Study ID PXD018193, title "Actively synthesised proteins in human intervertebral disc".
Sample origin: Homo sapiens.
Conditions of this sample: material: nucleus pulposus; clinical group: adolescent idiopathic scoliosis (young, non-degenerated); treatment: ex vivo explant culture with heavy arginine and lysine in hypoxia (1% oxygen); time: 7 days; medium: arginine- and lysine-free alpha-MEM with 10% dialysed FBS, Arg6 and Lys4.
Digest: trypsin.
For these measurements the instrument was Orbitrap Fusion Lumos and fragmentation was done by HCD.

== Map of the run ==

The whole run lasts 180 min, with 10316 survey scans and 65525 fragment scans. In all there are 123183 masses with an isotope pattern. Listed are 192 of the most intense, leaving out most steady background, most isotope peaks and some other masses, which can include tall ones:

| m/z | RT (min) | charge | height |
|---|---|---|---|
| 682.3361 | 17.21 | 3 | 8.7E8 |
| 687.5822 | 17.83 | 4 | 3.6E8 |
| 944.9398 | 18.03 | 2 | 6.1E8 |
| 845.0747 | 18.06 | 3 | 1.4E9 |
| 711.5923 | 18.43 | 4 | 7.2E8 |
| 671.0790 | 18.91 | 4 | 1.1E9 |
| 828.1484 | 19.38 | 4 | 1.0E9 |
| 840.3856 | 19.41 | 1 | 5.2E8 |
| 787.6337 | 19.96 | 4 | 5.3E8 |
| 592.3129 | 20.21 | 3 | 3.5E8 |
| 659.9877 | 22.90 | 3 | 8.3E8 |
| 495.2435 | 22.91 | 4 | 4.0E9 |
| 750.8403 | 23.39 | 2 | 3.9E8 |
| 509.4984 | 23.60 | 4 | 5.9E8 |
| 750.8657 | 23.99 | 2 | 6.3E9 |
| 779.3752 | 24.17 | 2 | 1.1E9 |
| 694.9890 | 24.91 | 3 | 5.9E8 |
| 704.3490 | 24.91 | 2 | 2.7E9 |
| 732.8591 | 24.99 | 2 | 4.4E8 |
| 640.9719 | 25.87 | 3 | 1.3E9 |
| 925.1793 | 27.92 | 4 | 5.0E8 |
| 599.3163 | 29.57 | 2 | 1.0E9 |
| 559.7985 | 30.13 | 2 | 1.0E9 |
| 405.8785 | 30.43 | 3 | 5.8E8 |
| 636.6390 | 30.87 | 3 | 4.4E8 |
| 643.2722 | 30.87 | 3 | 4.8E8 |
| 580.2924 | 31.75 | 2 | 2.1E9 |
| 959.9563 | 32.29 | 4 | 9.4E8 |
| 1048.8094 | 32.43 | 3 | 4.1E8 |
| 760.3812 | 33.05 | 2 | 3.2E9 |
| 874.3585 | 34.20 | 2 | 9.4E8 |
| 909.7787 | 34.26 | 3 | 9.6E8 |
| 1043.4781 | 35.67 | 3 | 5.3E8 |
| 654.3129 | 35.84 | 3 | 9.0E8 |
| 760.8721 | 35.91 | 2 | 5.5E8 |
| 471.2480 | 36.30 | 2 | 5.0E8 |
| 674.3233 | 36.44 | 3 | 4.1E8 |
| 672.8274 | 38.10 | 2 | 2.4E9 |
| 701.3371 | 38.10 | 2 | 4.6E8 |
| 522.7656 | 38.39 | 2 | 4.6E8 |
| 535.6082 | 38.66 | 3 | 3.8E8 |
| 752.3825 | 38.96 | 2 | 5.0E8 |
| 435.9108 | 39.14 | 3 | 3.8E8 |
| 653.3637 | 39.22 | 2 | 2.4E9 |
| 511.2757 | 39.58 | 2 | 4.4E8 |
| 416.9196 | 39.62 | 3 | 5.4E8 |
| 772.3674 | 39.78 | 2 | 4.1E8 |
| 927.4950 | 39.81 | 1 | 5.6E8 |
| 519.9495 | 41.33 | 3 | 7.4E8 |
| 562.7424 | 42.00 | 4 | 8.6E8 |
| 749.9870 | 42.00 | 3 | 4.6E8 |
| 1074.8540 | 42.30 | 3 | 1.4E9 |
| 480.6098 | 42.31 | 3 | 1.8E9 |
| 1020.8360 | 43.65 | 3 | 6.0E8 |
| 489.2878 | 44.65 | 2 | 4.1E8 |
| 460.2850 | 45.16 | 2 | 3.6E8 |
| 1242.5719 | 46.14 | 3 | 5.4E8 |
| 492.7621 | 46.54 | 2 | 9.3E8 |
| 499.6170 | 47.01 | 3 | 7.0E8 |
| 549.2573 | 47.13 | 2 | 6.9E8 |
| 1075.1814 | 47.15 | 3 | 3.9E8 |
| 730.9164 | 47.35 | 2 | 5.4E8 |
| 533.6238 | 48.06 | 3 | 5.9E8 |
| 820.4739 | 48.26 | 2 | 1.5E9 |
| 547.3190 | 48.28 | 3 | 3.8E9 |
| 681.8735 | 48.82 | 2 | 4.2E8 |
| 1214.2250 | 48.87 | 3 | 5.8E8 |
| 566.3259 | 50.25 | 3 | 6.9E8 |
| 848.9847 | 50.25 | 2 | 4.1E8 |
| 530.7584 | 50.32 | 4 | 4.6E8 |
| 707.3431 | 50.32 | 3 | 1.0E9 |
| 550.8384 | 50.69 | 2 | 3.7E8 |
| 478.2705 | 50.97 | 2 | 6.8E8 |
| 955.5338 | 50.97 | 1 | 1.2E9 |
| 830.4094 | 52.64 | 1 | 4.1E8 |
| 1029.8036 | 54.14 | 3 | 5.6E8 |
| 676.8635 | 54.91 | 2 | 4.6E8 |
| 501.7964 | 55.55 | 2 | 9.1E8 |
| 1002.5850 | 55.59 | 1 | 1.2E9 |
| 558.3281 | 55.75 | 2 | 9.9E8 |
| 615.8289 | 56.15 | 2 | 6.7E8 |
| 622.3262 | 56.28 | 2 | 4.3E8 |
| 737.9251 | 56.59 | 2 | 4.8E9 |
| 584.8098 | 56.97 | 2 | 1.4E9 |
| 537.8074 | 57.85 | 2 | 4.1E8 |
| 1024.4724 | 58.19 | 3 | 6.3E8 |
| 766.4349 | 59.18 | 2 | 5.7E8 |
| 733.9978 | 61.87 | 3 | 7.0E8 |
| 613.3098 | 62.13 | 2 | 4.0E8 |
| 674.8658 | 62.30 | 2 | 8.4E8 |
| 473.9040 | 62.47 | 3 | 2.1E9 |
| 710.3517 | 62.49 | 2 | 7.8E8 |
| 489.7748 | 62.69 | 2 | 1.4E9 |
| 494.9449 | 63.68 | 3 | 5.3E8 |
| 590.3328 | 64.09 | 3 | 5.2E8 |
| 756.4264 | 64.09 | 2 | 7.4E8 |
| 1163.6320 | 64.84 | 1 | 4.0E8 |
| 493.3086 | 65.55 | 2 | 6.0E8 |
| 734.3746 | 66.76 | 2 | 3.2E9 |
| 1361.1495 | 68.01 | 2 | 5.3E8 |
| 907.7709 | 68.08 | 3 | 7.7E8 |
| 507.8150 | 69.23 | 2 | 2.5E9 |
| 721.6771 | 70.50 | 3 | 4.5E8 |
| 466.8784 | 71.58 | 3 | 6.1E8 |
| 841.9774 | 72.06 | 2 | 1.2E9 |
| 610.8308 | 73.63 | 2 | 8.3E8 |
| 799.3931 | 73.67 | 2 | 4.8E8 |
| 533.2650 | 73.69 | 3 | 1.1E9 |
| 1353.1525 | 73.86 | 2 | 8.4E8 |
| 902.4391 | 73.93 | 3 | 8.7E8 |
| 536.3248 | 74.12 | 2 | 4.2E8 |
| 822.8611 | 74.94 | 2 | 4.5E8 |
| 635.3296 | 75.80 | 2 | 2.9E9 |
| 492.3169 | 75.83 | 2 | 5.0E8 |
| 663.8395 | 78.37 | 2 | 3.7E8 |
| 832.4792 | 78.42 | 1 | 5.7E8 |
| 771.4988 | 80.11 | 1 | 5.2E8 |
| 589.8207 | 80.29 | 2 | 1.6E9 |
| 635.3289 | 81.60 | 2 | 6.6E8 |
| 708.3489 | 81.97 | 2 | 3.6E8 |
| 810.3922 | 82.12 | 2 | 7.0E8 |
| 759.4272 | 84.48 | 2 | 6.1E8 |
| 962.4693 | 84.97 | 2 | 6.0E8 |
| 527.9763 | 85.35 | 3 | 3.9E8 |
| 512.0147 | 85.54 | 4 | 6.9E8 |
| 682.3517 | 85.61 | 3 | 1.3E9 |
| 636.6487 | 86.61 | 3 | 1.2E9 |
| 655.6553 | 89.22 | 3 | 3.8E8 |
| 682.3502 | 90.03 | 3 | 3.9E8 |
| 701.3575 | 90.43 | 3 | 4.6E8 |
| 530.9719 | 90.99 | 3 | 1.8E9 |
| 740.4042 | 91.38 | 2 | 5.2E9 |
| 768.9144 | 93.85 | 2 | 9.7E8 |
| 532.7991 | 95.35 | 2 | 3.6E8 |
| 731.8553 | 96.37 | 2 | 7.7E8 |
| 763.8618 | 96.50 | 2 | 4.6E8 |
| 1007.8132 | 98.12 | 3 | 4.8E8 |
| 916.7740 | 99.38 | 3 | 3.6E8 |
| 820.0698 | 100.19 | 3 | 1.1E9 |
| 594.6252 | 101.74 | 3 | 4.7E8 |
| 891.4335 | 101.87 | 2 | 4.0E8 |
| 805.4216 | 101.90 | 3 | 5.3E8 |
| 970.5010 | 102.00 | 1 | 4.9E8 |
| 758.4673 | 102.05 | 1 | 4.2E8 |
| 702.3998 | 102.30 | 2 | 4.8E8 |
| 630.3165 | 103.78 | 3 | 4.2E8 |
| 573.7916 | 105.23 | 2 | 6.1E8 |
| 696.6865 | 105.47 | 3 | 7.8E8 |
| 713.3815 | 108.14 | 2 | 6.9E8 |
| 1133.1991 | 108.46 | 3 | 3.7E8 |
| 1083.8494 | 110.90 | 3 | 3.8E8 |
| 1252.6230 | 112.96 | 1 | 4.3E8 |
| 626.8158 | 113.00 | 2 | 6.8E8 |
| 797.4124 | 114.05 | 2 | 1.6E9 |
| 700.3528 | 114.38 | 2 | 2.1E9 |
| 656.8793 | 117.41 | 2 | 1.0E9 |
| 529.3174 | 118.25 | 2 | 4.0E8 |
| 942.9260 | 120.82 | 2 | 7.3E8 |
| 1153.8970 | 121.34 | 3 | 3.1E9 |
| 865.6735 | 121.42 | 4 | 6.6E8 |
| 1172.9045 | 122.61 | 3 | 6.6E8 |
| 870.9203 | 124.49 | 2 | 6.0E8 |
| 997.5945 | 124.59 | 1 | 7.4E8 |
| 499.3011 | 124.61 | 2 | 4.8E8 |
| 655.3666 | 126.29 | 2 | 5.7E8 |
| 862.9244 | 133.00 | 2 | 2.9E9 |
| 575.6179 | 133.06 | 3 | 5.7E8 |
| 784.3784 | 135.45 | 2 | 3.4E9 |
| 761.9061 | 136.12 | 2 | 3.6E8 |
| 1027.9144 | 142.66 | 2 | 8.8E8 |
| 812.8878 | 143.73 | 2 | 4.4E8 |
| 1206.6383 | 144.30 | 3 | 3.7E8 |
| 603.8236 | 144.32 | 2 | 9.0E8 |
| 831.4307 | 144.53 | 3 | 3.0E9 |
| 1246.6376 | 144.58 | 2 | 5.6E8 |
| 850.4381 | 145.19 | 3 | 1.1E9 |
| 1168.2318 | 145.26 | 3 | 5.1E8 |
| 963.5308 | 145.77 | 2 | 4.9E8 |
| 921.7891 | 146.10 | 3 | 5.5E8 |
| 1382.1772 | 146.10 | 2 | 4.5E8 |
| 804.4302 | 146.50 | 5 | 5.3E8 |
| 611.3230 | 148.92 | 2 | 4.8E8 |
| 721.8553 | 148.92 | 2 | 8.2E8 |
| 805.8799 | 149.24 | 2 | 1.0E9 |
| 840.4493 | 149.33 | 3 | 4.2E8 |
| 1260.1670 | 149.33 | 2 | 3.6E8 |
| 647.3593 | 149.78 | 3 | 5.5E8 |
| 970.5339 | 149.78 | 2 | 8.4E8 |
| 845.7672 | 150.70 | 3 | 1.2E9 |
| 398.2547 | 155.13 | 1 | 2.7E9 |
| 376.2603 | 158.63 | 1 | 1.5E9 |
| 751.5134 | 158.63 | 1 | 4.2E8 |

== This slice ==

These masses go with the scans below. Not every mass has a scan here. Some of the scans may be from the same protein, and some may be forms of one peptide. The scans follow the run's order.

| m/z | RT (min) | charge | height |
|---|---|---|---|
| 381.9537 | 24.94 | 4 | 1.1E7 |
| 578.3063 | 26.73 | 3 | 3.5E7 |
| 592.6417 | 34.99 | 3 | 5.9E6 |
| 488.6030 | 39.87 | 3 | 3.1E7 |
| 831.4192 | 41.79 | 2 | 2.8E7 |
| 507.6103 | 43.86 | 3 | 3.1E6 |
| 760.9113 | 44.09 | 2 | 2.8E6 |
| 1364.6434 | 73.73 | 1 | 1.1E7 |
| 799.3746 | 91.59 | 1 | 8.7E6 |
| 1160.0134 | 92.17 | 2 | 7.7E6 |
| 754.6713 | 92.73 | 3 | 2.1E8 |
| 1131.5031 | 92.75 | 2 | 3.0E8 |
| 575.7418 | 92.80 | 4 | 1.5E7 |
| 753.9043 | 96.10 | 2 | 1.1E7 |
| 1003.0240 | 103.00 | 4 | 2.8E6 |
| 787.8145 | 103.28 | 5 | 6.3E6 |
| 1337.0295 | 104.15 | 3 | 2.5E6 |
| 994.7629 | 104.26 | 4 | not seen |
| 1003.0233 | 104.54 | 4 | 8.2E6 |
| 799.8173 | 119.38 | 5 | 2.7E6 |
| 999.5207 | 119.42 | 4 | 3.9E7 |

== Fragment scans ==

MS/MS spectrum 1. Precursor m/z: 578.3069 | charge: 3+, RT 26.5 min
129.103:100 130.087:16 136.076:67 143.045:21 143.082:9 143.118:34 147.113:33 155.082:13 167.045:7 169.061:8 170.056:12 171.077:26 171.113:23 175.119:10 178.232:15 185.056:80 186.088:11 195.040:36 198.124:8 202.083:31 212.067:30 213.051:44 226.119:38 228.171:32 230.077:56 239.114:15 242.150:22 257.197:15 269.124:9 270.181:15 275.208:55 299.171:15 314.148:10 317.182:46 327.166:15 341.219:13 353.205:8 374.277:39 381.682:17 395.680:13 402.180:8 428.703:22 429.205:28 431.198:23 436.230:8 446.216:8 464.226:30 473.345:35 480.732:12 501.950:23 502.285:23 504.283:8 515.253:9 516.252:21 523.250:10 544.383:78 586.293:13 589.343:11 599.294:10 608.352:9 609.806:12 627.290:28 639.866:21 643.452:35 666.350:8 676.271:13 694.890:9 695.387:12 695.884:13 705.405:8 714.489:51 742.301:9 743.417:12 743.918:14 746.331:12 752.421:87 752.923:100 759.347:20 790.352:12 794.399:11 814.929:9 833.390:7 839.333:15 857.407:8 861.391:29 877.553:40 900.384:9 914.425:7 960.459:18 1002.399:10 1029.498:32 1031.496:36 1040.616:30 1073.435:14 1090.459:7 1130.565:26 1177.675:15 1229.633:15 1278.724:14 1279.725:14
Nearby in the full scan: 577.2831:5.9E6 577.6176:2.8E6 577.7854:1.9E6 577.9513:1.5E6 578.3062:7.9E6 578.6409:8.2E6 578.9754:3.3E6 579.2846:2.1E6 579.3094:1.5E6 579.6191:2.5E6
Interpretation: DNPQTHYYAVAVVKK - 99%
Fragment annotation:
y1-H2O 129.103
y1-NH3 130.087
Imm-Y 136.076
y1 147.113
a2 202.083
b2-H2O 212.067
b2-NH3 213.051
b2 230.077
internal AVA 242.150
y2-H2O 257.197
internal VAV 270.181
y2 275.208
internal PQT 327.166
internal AVAV 341.219
y3 374.277
internal THY 402.180
internal PQTH 464.226
y4 473.345
y13^3 501.950
y13^3 iso1 502.285
y5 544.383
y10^2 589.343
internal PQTHY 627.290
y11^2 639.866
y6 643.452
b6-NH3 676.271
y12-H2O^2 694.890
y12-NH3^2 695.387
y12-NH3^2 iso1 695.884
y7 714.489
y13-H2O^2 743.417
y13-H2O^2 iso1 743.918
y13^2 752.421
y13^2 iso1 752.923
internal PQTHYY 790.352
b7-NH3 839.333
y8 877.553
b8-NH3 1002.399
y9 1040.616
b9-NH3 1073.435
b9 1090.459
y10 1177.675
y11 1278.724
y11 iso1 1279.725

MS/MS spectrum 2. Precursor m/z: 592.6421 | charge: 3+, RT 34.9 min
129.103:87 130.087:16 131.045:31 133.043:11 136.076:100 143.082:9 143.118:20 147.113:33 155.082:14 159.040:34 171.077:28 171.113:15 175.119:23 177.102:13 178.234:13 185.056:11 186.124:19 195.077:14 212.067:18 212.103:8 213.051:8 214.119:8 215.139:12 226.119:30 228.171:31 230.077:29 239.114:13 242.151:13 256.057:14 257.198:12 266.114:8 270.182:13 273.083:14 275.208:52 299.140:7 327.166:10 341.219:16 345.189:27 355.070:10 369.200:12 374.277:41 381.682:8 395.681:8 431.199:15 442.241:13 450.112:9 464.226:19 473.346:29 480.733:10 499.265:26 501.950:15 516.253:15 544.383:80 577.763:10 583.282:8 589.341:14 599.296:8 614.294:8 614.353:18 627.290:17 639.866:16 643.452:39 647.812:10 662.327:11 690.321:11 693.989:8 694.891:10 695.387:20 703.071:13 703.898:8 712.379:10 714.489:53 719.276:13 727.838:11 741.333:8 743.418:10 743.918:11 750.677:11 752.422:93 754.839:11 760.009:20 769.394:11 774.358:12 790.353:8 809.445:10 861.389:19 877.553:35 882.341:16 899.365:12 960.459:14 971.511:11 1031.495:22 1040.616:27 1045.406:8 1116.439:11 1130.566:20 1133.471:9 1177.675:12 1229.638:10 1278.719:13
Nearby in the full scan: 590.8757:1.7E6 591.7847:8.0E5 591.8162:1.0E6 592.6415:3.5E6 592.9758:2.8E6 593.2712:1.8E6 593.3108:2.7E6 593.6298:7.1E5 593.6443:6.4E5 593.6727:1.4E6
Against scan 1, this peptide measures about 43.01 Da heavier. Shared peaks include that scan's y8, y9, y10, y10^2, y11, y11^2, y13^2 and y13^3. Moved by the same mass: that scan's b2 to 273.083, b9 to 1133.471.
Interpretation: (carb)-DNPQTHYYAVAVVKK - 85%
Fragment annotation:
y1-H2O 129.103
y1-NH3 130.087
a1 131.045
Imm-Y 136.076
internal AV-CO 143.118
y1 147.113
b1 159.040
internal AV 171.113
internal NP 212.103
internal PQ 226.119
internal VK 228.171
internal TH 239.114
internal AVA 242.151
b2-NH3 256.057
y2-H2O 257.198
internal VAV 270.182
b2 273.083
y2 275.208
internal PQT 327.166
internal AVAV 341.219
y3 374.277
internal PQTH 464.226
y4 473.346
y13^3 501.950
y5 544.383
y10^2 589.341
internal PQTHY 627.290
y11^2 639.866
y6 643.452
y12-H2O^2 694.891
y12-NH3^2 695.387
y12^2 703.898
y7 714.489
b6-NH3 719.276
y13-H2O^2 743.418
y13-H2O^2 iso1 743.918
y13^2 752.422
internal PQTHYY 790.353
y14^2 809.445
y8 877.553
b7-NH3 882.341
b7 899.365
y9 1040.616
b8-NH3 1045.406
b9-NH3 1116.439
b9 1133.471
y10 1177.675
y11 1278.719

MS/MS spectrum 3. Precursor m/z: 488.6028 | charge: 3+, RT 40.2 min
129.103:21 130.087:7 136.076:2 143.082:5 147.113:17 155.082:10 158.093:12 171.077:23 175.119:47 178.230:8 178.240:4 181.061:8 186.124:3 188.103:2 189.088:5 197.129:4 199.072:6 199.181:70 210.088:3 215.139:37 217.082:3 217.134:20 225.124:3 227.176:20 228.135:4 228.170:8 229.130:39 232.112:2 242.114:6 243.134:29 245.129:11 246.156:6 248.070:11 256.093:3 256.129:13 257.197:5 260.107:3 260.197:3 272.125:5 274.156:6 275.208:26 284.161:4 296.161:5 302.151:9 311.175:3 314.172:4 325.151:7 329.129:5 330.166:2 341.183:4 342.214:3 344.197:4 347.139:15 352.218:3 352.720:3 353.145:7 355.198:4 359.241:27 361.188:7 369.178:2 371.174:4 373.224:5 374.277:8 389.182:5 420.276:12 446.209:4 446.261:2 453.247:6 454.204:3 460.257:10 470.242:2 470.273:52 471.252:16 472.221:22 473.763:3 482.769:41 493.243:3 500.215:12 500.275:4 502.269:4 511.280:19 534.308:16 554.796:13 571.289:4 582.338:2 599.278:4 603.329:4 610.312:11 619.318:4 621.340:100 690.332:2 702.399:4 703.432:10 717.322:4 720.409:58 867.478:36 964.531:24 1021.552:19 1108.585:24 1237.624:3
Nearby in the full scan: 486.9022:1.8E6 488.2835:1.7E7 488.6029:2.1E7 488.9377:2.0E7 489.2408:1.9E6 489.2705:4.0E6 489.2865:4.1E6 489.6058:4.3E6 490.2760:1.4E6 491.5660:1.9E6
Interpretation: ILESGPFVSC(cam)VKK - 99%
Fragment annotation:
y1-H2O 129.103
y1-NH3 130.087
y1 147.113
internal GP 155.082
internal ES-CO 189.088
internal ES-H2O 199.072
a2 199.181
internal LE-CO 215.139
internal ES 217.082
internal PF-CO 217.134
internal LE-H2O 225.124
b2 227.176
internal VK 228.170
internal C(cam)V-CO 232.112
internal SGP 242.114
internal LE 243.134
internal PF 245.129
internal SC(cam) 248.070
y2-H2O 257.197
internal C(cam)V 260.107
y2 275.208
internal GPF 302.151
y5^2 311.175
internal VSC(cam)-H2O 329.129
internal LES 330.166
internal PFV 344.197
internal VSC(cam) 347.139
y3 374.277
internal SGPF 389.182
internal VSC(cam)V 446.209
y8-H2O^2 473.763
y8^2 482.769
b5 500.275
y9-H2O^2 502.269
y9^2 511.280
y4 534.308
y10^2 554.796
y5-H2O 603.329
y11-H2O^2 610.312
y11^2 619.318
y5 621.340
internal PFVSC(cam)V 690.332
y6-H2O 702.399
y6 720.409
y7 867.478
y8 964.531
y9 1021.552
y10 1108.585
y11 1237.624

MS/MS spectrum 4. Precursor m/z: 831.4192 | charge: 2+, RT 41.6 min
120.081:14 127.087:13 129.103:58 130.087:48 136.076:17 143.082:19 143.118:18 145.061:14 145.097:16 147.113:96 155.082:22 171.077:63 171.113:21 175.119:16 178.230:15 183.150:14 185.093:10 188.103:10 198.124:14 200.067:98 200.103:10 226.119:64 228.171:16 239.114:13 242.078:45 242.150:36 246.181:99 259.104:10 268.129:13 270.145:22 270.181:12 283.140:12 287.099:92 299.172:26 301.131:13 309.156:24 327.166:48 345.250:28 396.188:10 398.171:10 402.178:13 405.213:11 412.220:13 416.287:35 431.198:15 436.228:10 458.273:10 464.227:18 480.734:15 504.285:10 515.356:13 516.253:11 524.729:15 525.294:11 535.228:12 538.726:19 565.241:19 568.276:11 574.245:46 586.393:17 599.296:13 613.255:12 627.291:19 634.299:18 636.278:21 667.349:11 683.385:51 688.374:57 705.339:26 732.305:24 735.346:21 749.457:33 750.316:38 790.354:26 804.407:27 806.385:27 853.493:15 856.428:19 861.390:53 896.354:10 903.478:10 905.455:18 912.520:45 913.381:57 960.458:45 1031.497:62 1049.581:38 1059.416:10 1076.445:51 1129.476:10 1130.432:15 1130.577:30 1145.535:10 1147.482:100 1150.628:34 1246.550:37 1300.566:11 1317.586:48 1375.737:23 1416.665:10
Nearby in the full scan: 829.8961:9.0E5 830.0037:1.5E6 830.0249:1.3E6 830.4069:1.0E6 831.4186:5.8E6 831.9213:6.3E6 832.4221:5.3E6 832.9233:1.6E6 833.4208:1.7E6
Interpretation: (cam)-DNPQTHYYAVAVVK - 60% / D(cam)NPQTHYYAVAVVK - 10%
The peaks do not settle the modification site.
Fragment annotation for the first candidate:
y1-H2O 129.103
y1-NH3 130.087
Imm-Y 136.076
internal AV-CO 143.118
a1 145.061
y1 147.113
internal AV 171.113
internal PQ-CO 198.124
internal PQ 226.119
y2-H2O 228.171
internal TH 239.114
internal AVA 242.150
y2 246.181
a2 259.104
internal VAV 270.181
b2 287.099
internal HY 301.131
internal PQT-H2O 309.156
internal PQT 327.166
y3 345.250
internal YYA 398.171
internal THY 402.178
internal YAVA 405.213
y4 416.287
internal PQTH 464.227
y5 515.356
y9^2 525.294
internal HYYA 535.228
b8^2 538.726
b9-H2O^2 565.241
b9^2 574.245
y6 586.393
b5 613.255
internal PQTHY 627.291
y12^2 688.374
b6-H2O 732.305
y7 749.457
b6 750.316
internal PQTHYY 790.354
b7-NH3 896.354
y8 912.520
b7 913.381
y9 1049.581
b8-NH3 1059.416
b8 1076.445
b9-H2O 1129.476
b9 1147.482
y10 1150.628
b10 1246.550
b11-NH3 1300.566
b11 1317.586
y12 1375.737
b12 1416.665

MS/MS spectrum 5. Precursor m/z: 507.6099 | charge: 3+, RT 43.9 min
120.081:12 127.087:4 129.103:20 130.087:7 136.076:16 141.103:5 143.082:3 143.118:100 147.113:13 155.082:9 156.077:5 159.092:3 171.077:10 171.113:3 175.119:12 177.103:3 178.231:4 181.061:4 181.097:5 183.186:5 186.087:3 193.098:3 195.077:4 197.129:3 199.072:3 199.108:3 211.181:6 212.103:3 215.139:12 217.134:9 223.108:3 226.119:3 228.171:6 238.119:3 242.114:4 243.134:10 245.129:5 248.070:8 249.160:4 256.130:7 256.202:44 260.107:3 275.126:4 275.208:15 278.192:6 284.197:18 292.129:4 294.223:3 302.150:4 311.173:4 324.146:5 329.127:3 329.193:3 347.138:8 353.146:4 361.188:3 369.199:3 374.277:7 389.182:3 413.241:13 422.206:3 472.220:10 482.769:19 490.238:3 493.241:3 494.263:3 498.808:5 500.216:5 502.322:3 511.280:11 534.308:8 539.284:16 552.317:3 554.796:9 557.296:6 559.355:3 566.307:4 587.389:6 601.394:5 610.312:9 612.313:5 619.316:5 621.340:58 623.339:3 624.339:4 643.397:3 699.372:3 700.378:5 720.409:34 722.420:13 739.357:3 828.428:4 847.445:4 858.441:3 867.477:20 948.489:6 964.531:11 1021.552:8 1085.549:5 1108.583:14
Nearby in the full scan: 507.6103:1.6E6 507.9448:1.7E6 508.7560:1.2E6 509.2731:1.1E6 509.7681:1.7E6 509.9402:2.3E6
Relative to scan 3, the neutral mass is about 57.02 Da heavier. Shared peaks include scan 3's y7, y8, y8^2, y9, y9^2, y10, y10^2 and y11^2. Shifted by that mass: that scan's b2 to 284.197, b5 to 557.296.
Interpretation: (cam)-ILESGPFVSC(cam)VKK - 90%
Fragment annotation:
Imm-F 120.081
internal GP-CO 127.087
y1-H2O 129.103
y1-NH3 130.087
a1 143.118
y1 147.113
internal GP 155.082
b1 171.113
internal LE-CO 215.139
internal PF-CO 217.134
internal VK 228.171
internal SGP 242.114
internal LE 243.134
internal PF 245.129
internal SC(cam) 248.070
a2 256.202
internal C(cam)V 260.107
y2 275.208
b2 284.197
internal GPF 302.150
y5^2 311.173
internal VSC(cam)-H2O 329.127
internal VSC(cam) 347.138
y3 374.277
internal SGPF 389.182
b3 413.241
y8^2 482.769
y9^2 511.280
y4 534.308
b5-H2O 539.284
y10^2 554.796
b5 557.296
y11-H2O^2 610.312
y11^2 619.316
y5 621.340
y6 720.409
y7 867.477
y8 964.531
y9 1021.552
y10 1108.583

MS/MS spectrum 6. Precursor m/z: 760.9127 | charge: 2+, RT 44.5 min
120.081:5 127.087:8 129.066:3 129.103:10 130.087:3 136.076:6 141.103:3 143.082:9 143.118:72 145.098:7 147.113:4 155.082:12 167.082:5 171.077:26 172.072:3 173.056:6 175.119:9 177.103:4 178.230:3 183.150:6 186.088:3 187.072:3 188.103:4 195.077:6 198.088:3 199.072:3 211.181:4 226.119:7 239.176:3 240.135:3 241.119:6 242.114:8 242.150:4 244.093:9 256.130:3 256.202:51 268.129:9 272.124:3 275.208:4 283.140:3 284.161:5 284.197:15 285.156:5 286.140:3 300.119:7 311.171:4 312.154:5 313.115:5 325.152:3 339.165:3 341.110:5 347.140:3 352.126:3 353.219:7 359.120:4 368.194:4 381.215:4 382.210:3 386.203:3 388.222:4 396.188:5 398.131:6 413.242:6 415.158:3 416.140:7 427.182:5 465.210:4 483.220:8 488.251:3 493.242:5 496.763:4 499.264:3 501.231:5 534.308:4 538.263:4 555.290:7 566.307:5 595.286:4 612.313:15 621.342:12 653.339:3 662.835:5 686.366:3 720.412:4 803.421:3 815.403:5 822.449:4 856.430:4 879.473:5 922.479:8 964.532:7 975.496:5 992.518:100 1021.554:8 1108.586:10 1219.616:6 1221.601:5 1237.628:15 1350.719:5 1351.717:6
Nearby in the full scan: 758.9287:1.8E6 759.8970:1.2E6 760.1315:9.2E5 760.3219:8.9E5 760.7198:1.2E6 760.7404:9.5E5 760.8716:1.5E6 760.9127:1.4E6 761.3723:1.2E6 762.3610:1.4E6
Same neutral mass as scan 5, in a different charge state. Shared peaks include scan 5's y1, y2, y4, y5, y6, y8, y9 and y10.
Interpretation: (cam)-ILESGPFVSC(cam)VKK - 85%
Fragment annotation:
Imm-F 120.081
y1-H2O 129.103
y1-NH3 130.087
a1 143.118
y1 147.113
internal SGP 242.114
a2 256.202
y2 275.208
b2 284.197
internal VSC(cam) 347.140
b3 413.242
y4 534.308
y5 621.342
y6 720.412
y8 964.532
y9 1021.554
y10 1108.586
y11-H2O 1219.616
y11 1237.628
y12 1350.719
y12 iso1 1351.717

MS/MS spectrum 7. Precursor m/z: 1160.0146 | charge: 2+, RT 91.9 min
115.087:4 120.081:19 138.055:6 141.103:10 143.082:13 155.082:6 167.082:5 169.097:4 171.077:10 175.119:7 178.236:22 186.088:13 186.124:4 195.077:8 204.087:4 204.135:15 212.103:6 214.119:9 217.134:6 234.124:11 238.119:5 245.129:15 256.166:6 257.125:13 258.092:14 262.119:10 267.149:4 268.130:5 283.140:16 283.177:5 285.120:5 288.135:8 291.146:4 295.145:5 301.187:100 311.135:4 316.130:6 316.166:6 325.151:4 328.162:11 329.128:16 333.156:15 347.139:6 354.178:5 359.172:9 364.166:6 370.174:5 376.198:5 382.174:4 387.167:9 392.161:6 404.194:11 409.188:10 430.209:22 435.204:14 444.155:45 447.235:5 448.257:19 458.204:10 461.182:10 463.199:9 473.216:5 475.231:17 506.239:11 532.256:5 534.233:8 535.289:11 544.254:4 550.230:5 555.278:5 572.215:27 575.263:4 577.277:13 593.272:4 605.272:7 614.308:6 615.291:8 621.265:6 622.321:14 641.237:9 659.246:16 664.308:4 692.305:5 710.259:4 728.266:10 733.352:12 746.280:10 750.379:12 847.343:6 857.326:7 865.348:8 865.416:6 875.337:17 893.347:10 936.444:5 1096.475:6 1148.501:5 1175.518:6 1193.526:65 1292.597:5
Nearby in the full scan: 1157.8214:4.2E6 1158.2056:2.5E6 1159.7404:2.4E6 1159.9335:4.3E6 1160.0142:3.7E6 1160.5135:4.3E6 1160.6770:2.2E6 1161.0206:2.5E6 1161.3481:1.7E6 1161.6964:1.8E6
Interpretation: unassigned

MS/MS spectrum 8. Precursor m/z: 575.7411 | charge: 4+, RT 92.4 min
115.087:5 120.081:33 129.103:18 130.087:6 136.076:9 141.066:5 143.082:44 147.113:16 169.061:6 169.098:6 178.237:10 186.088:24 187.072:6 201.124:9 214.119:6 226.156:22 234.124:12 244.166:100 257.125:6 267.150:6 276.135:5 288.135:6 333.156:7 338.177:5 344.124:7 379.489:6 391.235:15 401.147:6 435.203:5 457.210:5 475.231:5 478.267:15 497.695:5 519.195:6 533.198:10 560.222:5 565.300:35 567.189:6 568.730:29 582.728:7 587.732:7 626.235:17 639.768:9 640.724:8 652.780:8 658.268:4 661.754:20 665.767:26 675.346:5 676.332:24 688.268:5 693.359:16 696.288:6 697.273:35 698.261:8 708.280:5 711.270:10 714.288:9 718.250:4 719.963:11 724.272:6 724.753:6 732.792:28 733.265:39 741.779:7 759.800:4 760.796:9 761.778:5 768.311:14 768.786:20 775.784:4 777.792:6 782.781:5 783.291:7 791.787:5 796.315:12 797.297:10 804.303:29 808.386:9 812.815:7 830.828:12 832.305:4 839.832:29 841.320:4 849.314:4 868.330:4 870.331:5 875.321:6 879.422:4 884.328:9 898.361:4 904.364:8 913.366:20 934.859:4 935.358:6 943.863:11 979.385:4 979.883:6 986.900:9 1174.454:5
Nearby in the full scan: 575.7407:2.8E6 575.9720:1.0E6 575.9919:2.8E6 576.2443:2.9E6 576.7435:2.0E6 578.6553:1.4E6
Interpretation: unidentified

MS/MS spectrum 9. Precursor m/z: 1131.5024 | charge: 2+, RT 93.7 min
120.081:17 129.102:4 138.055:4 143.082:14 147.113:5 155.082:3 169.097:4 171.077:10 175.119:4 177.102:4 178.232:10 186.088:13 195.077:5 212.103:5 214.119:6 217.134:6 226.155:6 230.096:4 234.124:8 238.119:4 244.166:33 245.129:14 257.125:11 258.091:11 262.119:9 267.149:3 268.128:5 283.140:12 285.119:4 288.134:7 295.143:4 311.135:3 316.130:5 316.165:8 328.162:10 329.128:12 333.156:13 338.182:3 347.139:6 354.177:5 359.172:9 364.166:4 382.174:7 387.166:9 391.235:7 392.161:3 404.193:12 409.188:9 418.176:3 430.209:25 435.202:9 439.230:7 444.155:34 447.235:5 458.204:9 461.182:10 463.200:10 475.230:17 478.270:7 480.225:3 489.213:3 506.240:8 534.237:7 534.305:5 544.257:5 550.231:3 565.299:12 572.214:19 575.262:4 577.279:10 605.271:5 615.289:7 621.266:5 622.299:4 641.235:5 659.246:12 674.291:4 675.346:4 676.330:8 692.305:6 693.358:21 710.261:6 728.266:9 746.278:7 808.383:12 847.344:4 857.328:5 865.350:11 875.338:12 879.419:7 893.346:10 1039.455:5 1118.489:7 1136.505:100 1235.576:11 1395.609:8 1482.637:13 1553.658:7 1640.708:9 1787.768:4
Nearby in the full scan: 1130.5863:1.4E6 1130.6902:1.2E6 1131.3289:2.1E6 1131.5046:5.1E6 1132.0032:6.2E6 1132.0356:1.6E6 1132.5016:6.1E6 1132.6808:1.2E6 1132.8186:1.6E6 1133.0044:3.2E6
Interpretation: AAANFFSASC(cam)VPC(cam)ADQSSFPK - 99%
Fragment annotation:
Imm-F 120.081
y1-H2O 129.102
b2 143.082
y1 147.113
internal AN 186.088
b3 214.119
internal FP-CO 217.134
y2-H2O 226.155
internal PC(cam)-CO 230.096
internal NF-CO 234.124
y2 244.166
internal FP 245.129
internal AAN 257.125
internal PC(cam) 258.091
internal NF 262.119
internal FF-CO 267.149
internal FF 295.143
b4-NH3 311.135
b4 328.162
internal PC(cam)A 329.128
internal ANF 333.156
internal SC(cam)V 347.139
internal FFS-H2O 364.166
internal FFS 382.174
y3 391.235
internal AANF 404.193
internal NFF 409.188
internal ASC(cam)V 418.176
internal PC(cam)AD 444.155
a5 447.235
b5-NH3 458.204
b5 475.230
y4 478.270
internal ANFF 480.225
y5 565.299
internal PC(cam)ADQ 572.214
b6-NH3 605.271
b6 622.299
internal PC(cam)ADQS 659.246
y6-H2O 675.346
y6-NH3 676.330
b7-NH3 692.305
y6 693.358
y7 808.383
y8 879.419
y9 1039.455
y10-H2O 1118.489
y10 1136.505
y11 1235.576
y12 1395.609
y13 1482.637
y15 1640.708
y16 1787.768

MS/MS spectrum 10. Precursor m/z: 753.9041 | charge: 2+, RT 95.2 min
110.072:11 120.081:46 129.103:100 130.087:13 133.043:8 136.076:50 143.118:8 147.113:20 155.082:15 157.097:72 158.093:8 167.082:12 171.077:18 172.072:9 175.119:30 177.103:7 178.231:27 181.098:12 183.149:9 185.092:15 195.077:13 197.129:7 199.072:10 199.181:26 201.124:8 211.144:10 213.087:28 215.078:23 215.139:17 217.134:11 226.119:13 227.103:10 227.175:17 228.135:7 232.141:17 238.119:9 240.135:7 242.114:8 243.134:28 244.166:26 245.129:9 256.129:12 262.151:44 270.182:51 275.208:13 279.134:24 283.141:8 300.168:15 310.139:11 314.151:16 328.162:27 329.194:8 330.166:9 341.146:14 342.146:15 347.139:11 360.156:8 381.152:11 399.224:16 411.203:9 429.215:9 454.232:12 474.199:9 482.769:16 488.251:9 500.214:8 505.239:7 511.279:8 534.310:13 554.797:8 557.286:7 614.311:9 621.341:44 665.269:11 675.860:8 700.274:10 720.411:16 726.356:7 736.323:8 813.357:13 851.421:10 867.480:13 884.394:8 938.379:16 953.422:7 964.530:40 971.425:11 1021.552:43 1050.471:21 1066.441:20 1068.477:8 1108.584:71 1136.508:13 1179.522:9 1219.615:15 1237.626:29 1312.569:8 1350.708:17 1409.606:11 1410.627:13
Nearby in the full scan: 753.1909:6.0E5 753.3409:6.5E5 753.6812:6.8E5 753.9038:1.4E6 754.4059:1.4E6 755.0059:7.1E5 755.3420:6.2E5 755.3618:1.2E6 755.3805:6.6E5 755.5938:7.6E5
Compared with scan 5, the neutral mass is about 14.01 Da lighter. Recurring here: that scan's y6, y7, y8, y8^2, y9, y9^2, y10 and y10^2. Shifted by that mass: that scan's b1 to 157.097, b2 to 270.182, b3 to 399.224.
Interpretation: (carb)-ILESGPFVSC(cam)VKK - 90%
Fragment annotation:
Imm-F 120.081
a1 129.103
y1-NH3 130.087
Imm-C(cam) 133.043
y1 147.113
b1 157.097
internal SGP 242.114
b2 270.182
y2 275.208
internal LES 330.166
internal VSC(cam) 347.139
b3 399.224
y8^2 482.769
y9^2 511.279
y4 534.310
y10^2 554.797
y5 621.341
y12^2 675.860
y6 720.411
y7 867.480
y8 964.530
y9 1021.552
y10 1108.584
y11-H2O 1219.615
y11 1237.626
y12 1350.708

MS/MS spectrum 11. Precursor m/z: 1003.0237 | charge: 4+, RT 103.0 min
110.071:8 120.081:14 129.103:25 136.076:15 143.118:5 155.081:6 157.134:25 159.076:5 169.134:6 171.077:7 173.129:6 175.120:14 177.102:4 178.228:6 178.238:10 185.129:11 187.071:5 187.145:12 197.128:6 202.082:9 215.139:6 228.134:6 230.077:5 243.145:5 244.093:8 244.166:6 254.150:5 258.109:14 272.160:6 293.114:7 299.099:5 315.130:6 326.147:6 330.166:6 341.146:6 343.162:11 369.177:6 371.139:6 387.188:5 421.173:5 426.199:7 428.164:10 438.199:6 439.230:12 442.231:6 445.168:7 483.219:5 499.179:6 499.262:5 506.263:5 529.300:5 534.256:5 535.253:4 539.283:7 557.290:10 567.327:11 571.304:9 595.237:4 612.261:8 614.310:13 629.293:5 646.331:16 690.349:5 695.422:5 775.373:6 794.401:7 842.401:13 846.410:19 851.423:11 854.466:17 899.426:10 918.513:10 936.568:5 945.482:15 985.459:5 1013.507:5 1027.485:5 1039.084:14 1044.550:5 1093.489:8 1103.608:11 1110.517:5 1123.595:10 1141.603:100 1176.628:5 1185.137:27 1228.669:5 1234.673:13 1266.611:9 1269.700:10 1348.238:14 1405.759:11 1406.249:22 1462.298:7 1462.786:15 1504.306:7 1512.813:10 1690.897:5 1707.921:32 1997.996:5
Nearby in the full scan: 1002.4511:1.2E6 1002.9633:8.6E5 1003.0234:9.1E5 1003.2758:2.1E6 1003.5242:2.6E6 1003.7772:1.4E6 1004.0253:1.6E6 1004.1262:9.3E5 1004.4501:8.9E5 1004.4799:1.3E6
Interpretation: AISNNEADAVTLDGGLVYEAGLKPNNLKPVVAEFH(cam)GTK - 70%
Fragment annotation:
Imm-H 110.071
Imm-F 120.081
y1-H2O 129.103
Imm-Y 136.076
a2 157.134
internal GT 159.076
internal PV-CO 169.134
b2 185.129
internal AD 187.071
internal TL-CO 187.145
internal PV 197.128
internal SN 202.082
internal TL 215.139
internal NL 228.134
internal DGG 230.077
internal NE 244.093
a3 244.166
b3-H2O 254.150
internal ADA 258.109
b3 272.160
internal YE 293.114
internal NEA 315.130
internal PNN 326.147
internal TLD 330.166
internal LDGG 343.162
b4-NH3 369.177
internal DAVT 387.188
internal YEAG 421.173
internal PNNL 439.230
internal SNNE 445.168
b5-NH3 483.219
y4 499.262
internal PNNLK 567.327
y10^2 571.304
b6-NH3 612.261
b6 629.293
y5 646.331
y6 775.373
y7 846.410
y15^2 854.466
y16^2 918.513
y8 945.482
b10 985.459
y19^2 1039.084
y9 1044.550
y20^2 1103.608
y10-H2O 1123.595
y10 1141.603
y21-NH3^2 1176.628
y21^2 1185.137
y22^2 1234.673
y11 1269.700
y25^2 1348.238
y26^2 1405.759
y26^2 iso1 1406.249
y27^2 1462.298
y28-NH3^2 1504.306
y28^2 1512.813
y32^2 1690.897
y15 1707.921

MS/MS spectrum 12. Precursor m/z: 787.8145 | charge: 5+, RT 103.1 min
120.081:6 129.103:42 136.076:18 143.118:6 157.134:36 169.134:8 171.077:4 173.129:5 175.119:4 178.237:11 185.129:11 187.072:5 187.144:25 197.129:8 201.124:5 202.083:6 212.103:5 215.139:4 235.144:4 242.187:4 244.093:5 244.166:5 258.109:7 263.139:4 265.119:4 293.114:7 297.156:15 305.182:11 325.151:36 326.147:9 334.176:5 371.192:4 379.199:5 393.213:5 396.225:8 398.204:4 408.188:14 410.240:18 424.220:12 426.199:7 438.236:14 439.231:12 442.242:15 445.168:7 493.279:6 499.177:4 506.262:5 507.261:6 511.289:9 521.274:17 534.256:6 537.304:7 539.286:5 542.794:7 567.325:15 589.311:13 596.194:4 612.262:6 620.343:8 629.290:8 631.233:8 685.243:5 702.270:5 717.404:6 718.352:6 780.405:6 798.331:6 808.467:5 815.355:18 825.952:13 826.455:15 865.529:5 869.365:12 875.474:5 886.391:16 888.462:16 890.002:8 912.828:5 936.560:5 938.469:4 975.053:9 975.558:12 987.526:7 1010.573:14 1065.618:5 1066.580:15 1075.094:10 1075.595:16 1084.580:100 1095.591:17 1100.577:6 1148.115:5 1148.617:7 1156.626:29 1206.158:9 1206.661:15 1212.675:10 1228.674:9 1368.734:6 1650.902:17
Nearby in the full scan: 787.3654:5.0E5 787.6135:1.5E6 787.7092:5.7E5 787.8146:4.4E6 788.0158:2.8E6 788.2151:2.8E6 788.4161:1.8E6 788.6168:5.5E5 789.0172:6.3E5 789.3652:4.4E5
Interpretation: unidentified

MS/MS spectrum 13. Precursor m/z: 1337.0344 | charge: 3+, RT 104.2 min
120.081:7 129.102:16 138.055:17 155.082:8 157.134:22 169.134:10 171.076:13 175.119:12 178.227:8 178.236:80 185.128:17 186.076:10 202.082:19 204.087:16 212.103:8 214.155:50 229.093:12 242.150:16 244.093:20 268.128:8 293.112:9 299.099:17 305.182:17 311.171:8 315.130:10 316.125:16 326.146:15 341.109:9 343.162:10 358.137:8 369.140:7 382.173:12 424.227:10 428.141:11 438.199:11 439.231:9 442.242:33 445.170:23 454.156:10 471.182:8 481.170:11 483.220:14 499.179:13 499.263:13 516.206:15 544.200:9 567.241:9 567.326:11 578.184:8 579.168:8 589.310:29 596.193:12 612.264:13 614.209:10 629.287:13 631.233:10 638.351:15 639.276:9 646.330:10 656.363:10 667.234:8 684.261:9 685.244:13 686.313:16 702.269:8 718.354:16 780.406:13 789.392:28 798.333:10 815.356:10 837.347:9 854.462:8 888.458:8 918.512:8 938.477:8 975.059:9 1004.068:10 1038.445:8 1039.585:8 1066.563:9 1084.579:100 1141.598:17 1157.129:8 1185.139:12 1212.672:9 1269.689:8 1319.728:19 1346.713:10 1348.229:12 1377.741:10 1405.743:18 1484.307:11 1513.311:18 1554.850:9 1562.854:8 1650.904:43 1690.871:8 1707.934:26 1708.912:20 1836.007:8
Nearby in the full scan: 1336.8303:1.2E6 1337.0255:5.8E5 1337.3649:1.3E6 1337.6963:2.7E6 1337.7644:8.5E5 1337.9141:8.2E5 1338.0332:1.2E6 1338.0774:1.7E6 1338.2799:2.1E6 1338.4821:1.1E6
Interpretation: AISNNEADAVTLDGGLVYEAGLKPNNLK(cam)PVVAEFHGTK - 20% / AISNNEADAVTLDGGLVYEAGLK(cam)PNNLKPVVAEFHGTK - 15%
The peaks do not settle the modification site.
Fragment annotation for the first candidate:
Imm-F 120.081
y1-H2O 129.102
a2 157.134
b2 185.128
internal AGL 242.150
y3 305.182
internal NEA 315.130
internal SNN 316.125
internal PNN 326.146
internal LDGG 343.162
internal NNE 358.137
y4-H2O 424.227
internal PNNL 439.231
y4 442.242
internal SNNE 445.170
b5-NH3 483.220
y5 589.310
b6-NH3 612.264
b6 629.287
y6 718.354
y7 789.392
b8-NH3 798.333
b8 815.356
y15^2 854.462
y8 888.458
y16^2 918.512
y17^2 975.059
y10-H2O 1066.563
y10 1084.579
y21^2 1185.139
y11 1269.689
y24^2 1319.728
y25^2 1348.229
y26^2 1405.743
y32^2 1690.871
y15 1707.934
y16 1836.007

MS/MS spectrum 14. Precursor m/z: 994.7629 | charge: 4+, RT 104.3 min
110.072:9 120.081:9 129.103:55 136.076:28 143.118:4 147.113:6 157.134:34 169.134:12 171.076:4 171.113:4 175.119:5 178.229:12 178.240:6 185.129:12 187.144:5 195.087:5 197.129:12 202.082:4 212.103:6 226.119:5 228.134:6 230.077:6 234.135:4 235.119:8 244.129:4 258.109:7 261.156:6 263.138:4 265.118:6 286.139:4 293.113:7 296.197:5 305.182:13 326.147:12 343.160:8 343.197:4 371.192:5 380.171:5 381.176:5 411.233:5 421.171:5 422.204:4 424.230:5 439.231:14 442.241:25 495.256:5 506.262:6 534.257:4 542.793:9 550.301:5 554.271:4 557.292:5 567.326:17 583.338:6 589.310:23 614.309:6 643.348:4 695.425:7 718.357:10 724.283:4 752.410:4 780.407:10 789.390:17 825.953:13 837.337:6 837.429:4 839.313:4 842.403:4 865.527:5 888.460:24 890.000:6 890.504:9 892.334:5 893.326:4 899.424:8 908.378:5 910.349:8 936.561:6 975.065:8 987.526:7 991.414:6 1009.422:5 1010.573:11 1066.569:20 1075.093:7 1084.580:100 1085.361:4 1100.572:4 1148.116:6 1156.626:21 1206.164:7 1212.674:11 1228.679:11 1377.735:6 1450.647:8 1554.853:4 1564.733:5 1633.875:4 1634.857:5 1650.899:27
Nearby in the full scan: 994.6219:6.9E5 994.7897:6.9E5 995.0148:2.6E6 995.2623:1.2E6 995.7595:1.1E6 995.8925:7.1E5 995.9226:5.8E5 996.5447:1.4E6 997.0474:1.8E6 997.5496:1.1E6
Interpretation: AISNNEADAVTLDGGLVYEAGLKPNNLKPVVAEFHGTK + an aluminium ion in place of three protons (+23.958 Da) (site open) - 90%
Fragment annotation:
Imm-H 110.072
Imm-F 120.081
y1-H2O 129.103
Imm-Y 136.076
internal AV-CO 143.118
y1 147.113
a2 157.134
internal PV-CO 169.134
internal AV 171.113
b2 185.129
internal HG 195.087
internal PV 197.129
internal SN 202.082
internal PN 212.103
internal NL 228.134
internal DGG 230.077
internal ADA 258.109
internal VY 263.138
internal YE-CO 265.118
internal DAV 286.139
internal YE 293.113
internal PVV 296.197
y3 305.182
internal PNN 326.147
internal LDGG 343.160
internal EAGL 371.192
internal YEAG 421.171
y4-H2O 424.230
internal PNNL 439.231
y4 442.241
y10^2 542.793
internal PNNLK 567.326
y5 589.310
internal PVVAEF 643.348
y6 718.357
b7 724.283
y7 789.390
y15^2 825.953
b8 839.313
y8 888.460
y16^2 890.000
y16^2 iso1 890.504
b9-H2O 892.334
b9-NH3 893.326
b9 910.349
y9 987.526
b10-H2O 991.414
b10 1009.422
y19^2 1010.573
y10-H2O 1066.569
y20^2 1075.093
y10 1084.580
y21-NH3^2 1148.116
y21^2 1156.626
y22^2 1206.164
y11 1212.674
y15-NH3 1633.875
y15 1650.899

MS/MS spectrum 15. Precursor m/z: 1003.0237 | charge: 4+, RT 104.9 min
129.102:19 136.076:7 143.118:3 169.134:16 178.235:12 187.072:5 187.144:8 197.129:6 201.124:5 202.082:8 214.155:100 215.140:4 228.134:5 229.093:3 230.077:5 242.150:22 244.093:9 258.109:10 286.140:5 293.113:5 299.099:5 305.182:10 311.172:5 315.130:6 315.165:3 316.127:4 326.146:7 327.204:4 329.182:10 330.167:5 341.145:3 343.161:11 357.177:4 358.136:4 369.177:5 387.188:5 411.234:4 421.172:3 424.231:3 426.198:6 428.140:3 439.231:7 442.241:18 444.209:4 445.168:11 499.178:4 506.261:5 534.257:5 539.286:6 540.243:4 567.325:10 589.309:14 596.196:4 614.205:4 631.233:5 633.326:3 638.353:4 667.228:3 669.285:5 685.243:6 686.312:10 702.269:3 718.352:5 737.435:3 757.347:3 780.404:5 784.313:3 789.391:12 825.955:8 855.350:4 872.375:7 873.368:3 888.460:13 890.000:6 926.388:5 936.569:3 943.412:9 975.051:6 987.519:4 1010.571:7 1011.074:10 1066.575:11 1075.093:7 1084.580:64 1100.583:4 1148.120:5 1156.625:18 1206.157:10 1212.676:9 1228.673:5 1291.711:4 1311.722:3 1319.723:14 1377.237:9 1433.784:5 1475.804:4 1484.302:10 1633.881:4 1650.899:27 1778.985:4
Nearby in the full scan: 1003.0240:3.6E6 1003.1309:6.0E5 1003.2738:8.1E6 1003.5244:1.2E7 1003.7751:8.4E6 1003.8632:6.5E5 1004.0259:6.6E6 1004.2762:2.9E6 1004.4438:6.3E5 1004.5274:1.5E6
Interpretation: (cam)-AISNNEADAVTLDGGLVYEAGLKPNNLKPVVAEFHGTK - 25%
Fragment annotation:
y1-H2O 129.102
Imm-Y 136.076
internal PV-CO 169.134
internal AD 187.072
internal TL-CO 187.144
internal PV 197.129
internal IS 201.124
internal SN 202.082
a2 214.155
internal TL 215.140
internal NL 228.134
internal NN 229.093
internal DGG 230.077
b2 242.150
internal NE 244.093
internal ADA 258.109
internal DAV 286.140
internal YE 293.113
y3 305.182
b3-H2O 311.172
internal NEA 315.130
internal ISN 315.165
internal SNN 316.127
internal PNN 326.146
internal GGLV 327.204
b3 329.182
internal TLD 330.167
internal LDGG 343.161
internal ADAV 357.177
internal NNE 358.136
internal DAVT 387.188
internal YEAG 421.172
y4-H2O 424.231
b4-NH3 426.198
internal PNNL 439.231
y4 442.241
internal SNNE 445.168
b5-NH3 540.243
internal PNNLK 567.325
y5 589.309
b6-NH3 669.285
b6 686.312
y6 718.352
b7 757.347
y7 789.391
y15^2 825.955
b8-NH3 855.350
b8 872.375
y8 888.460
y16^2 890.000
b9-NH3 926.388
b9 943.412
y18^2 975.051
y9 987.519
y19^2 1010.571
y19^2 iso1 1011.074
y10-H2O 1066.575
y20^2 1075.093
y10 1084.580
y21-NH3^2 1148.120
y21^2 1156.625
y22^2 1206.157
y11 1212.676
y25^2 1319.723
y26^2 1377.237
y27^2 1433.784
y28^2 1484.302
y15-NH3 1633.881
y15 1650.899
y16 1778.985

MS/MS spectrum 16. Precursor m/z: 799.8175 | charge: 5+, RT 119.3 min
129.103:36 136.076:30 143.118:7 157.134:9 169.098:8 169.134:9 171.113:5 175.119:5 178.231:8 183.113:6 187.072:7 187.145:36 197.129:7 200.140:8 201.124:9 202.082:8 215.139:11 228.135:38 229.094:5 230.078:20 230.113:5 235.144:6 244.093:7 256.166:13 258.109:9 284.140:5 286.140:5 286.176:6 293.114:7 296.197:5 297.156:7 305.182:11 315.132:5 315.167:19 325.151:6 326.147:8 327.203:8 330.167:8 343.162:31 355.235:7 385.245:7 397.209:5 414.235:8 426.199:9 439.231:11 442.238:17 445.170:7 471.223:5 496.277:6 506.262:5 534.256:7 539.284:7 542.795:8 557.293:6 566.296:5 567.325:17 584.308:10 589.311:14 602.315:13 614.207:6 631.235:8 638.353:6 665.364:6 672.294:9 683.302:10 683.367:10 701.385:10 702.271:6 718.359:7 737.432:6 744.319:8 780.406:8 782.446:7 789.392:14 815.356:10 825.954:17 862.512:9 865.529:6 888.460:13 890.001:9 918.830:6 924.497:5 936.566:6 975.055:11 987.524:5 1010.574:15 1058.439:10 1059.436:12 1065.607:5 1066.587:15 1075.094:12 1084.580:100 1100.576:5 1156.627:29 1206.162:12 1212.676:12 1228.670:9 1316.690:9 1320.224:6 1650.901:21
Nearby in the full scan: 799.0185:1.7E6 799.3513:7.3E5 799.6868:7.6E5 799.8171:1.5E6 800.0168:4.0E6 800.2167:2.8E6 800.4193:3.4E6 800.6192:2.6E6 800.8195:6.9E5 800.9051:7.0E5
Relative to scan 14, this peptide measures about 19.03 Da heavier. Shared peaks include scan 14's y11, y15, y15^2, y16^2, y19^2, y20^2, y21^2 and y22^2.
Interpretation: (carb)-AISNNEADAVTLDGGLVYEAGLKPNNLKPVVAEFHGTK - 85%
Fragment annotation:
y1-H2O 129.103
Imm-Y 136.076
internal AV-CO 143.118
internal PV-CO 169.134
internal AV 171.113
internal IS-H2O 183.113
internal AD 187.072
internal TL-CO 187.145
internal PV 197.129
a2 200.140
internal IS 201.124
internal SN 202.082
internal TL 215.139
b2 228.135
internal NN 229.094
internal DGG 230.078
internal NE 244.093
internal ADA 258.109
internal DAV 286.140
internal YE 293.114
internal PVV 296.197
b3-H2O 297.156
y3 305.182
internal NEA 315.132
b3 315.167
internal PNN 326.147
internal GGLV 327.203
internal TLD 330.167
internal LDGG 343.162
internal AVTL 385.245
internal PNNL 439.231
y4 442.238
internal SNNE 445.170
internal PVVAE 496.277
y10^2 542.795
internal PNNLK 567.325
y5 589.311
b6 672.294
y6 718.359
y7 789.392
y15^2 825.954
y8 888.460
y16^2 890.001
y18^2 975.055
y9 987.524
y19^2 1010.574
y20^2 1075.094
y10 1084.580
y21^2 1156.627
y22^2 1206.162
y11 1212.676
y15 1650.901

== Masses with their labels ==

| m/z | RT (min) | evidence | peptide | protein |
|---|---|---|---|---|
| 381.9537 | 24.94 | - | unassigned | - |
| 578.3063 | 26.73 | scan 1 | DNPQTHYYAVAVVKK | TF of Bos taurus, a contaminant |
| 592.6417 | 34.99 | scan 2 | (carb)-DNPQTHYYAVAVVKK | TF of Bos taurus, a contaminant |
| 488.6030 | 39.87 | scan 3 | ILESGPFVSC(cam)VKK | TF of Bos taurus, a contaminant |
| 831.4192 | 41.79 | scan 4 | (cam)-DNPQTHYYAVAVVK (uncertain) | TF of Bos taurus, a contaminant, if the peptide is right |
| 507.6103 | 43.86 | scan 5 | (cam)-ILESGPFVSC(cam)VKK | TF of Bos taurus, a contaminant |
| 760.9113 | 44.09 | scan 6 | (cam)-ILESGPFVSC(cam)VKK | TF of Bos taurus, a contaminant |
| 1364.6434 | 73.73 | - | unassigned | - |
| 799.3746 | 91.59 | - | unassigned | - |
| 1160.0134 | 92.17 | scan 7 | unassigned | - |
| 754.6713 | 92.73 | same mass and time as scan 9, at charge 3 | AAANFFSASC(cam)VPC(cam)ADQSSFPK | TF of Bos taurus, a contaminant |
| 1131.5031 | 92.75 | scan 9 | AAANFFSASC(cam)VPC(cam)ADQSSFPK | TF of Bos taurus, a contaminant |
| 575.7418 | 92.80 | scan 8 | unassigned | - |
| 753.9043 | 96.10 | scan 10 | (carb)-ILESGPFVSC(cam)VKK | TF of Bos taurus, a contaminant |
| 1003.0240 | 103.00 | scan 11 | AISNNEADAVTLDGGLVYEAGLKPNNLKPVVAEFH(cam)GTK (uncertain) | TF of Bos taurus, a contaminant, if the peptide is right |
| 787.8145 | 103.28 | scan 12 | unassigned | - |
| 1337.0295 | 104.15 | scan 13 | AISNNEADAVTLDGGLVYEAGLKPNNLK(cam)PVVAEFHGTK (only a guess) | TF of Bos taurus, a contaminant, if the peptide is right |
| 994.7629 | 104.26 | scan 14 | AISNNEADAVTLDGGLVYEAGLKPNNLKPVVAEFHGTK and an aluminium ion in place of three protons (+23.958 Da), position not fixed by the fragments | TF of Bos taurus, a contaminant |
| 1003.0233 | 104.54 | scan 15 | (cam)-AISNNEADAVTLDGGLVYEAGLKPNNLKPVVAEFHGTK (only a guess) | TF of Bos taurus, a contaminant, if the peptide is right |
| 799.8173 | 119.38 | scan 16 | (carb)-AISNNEADAVTLDGGLVYEAGLKPNNLKPVVAEFHGTK | TF of Bos taurus, a contaminant |
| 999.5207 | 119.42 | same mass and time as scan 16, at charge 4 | (carb)-AISNNEADAVTLDGGLVYEAGLKPNNLKPVVAEFHGTK | TF of Bos taurus, a contaminant |

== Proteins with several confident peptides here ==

- Scans 1, 2, 3, 5, 6, 9, 10, 14 and 16: 4 peptides of Serotransferrin (TF, Q29443, Bos taurus), a common contaminant. These scans cover residues 48-60, 69-121 and 167-187 of its 704 residues. Scans 4, 11, 13 and 15 may belong here too.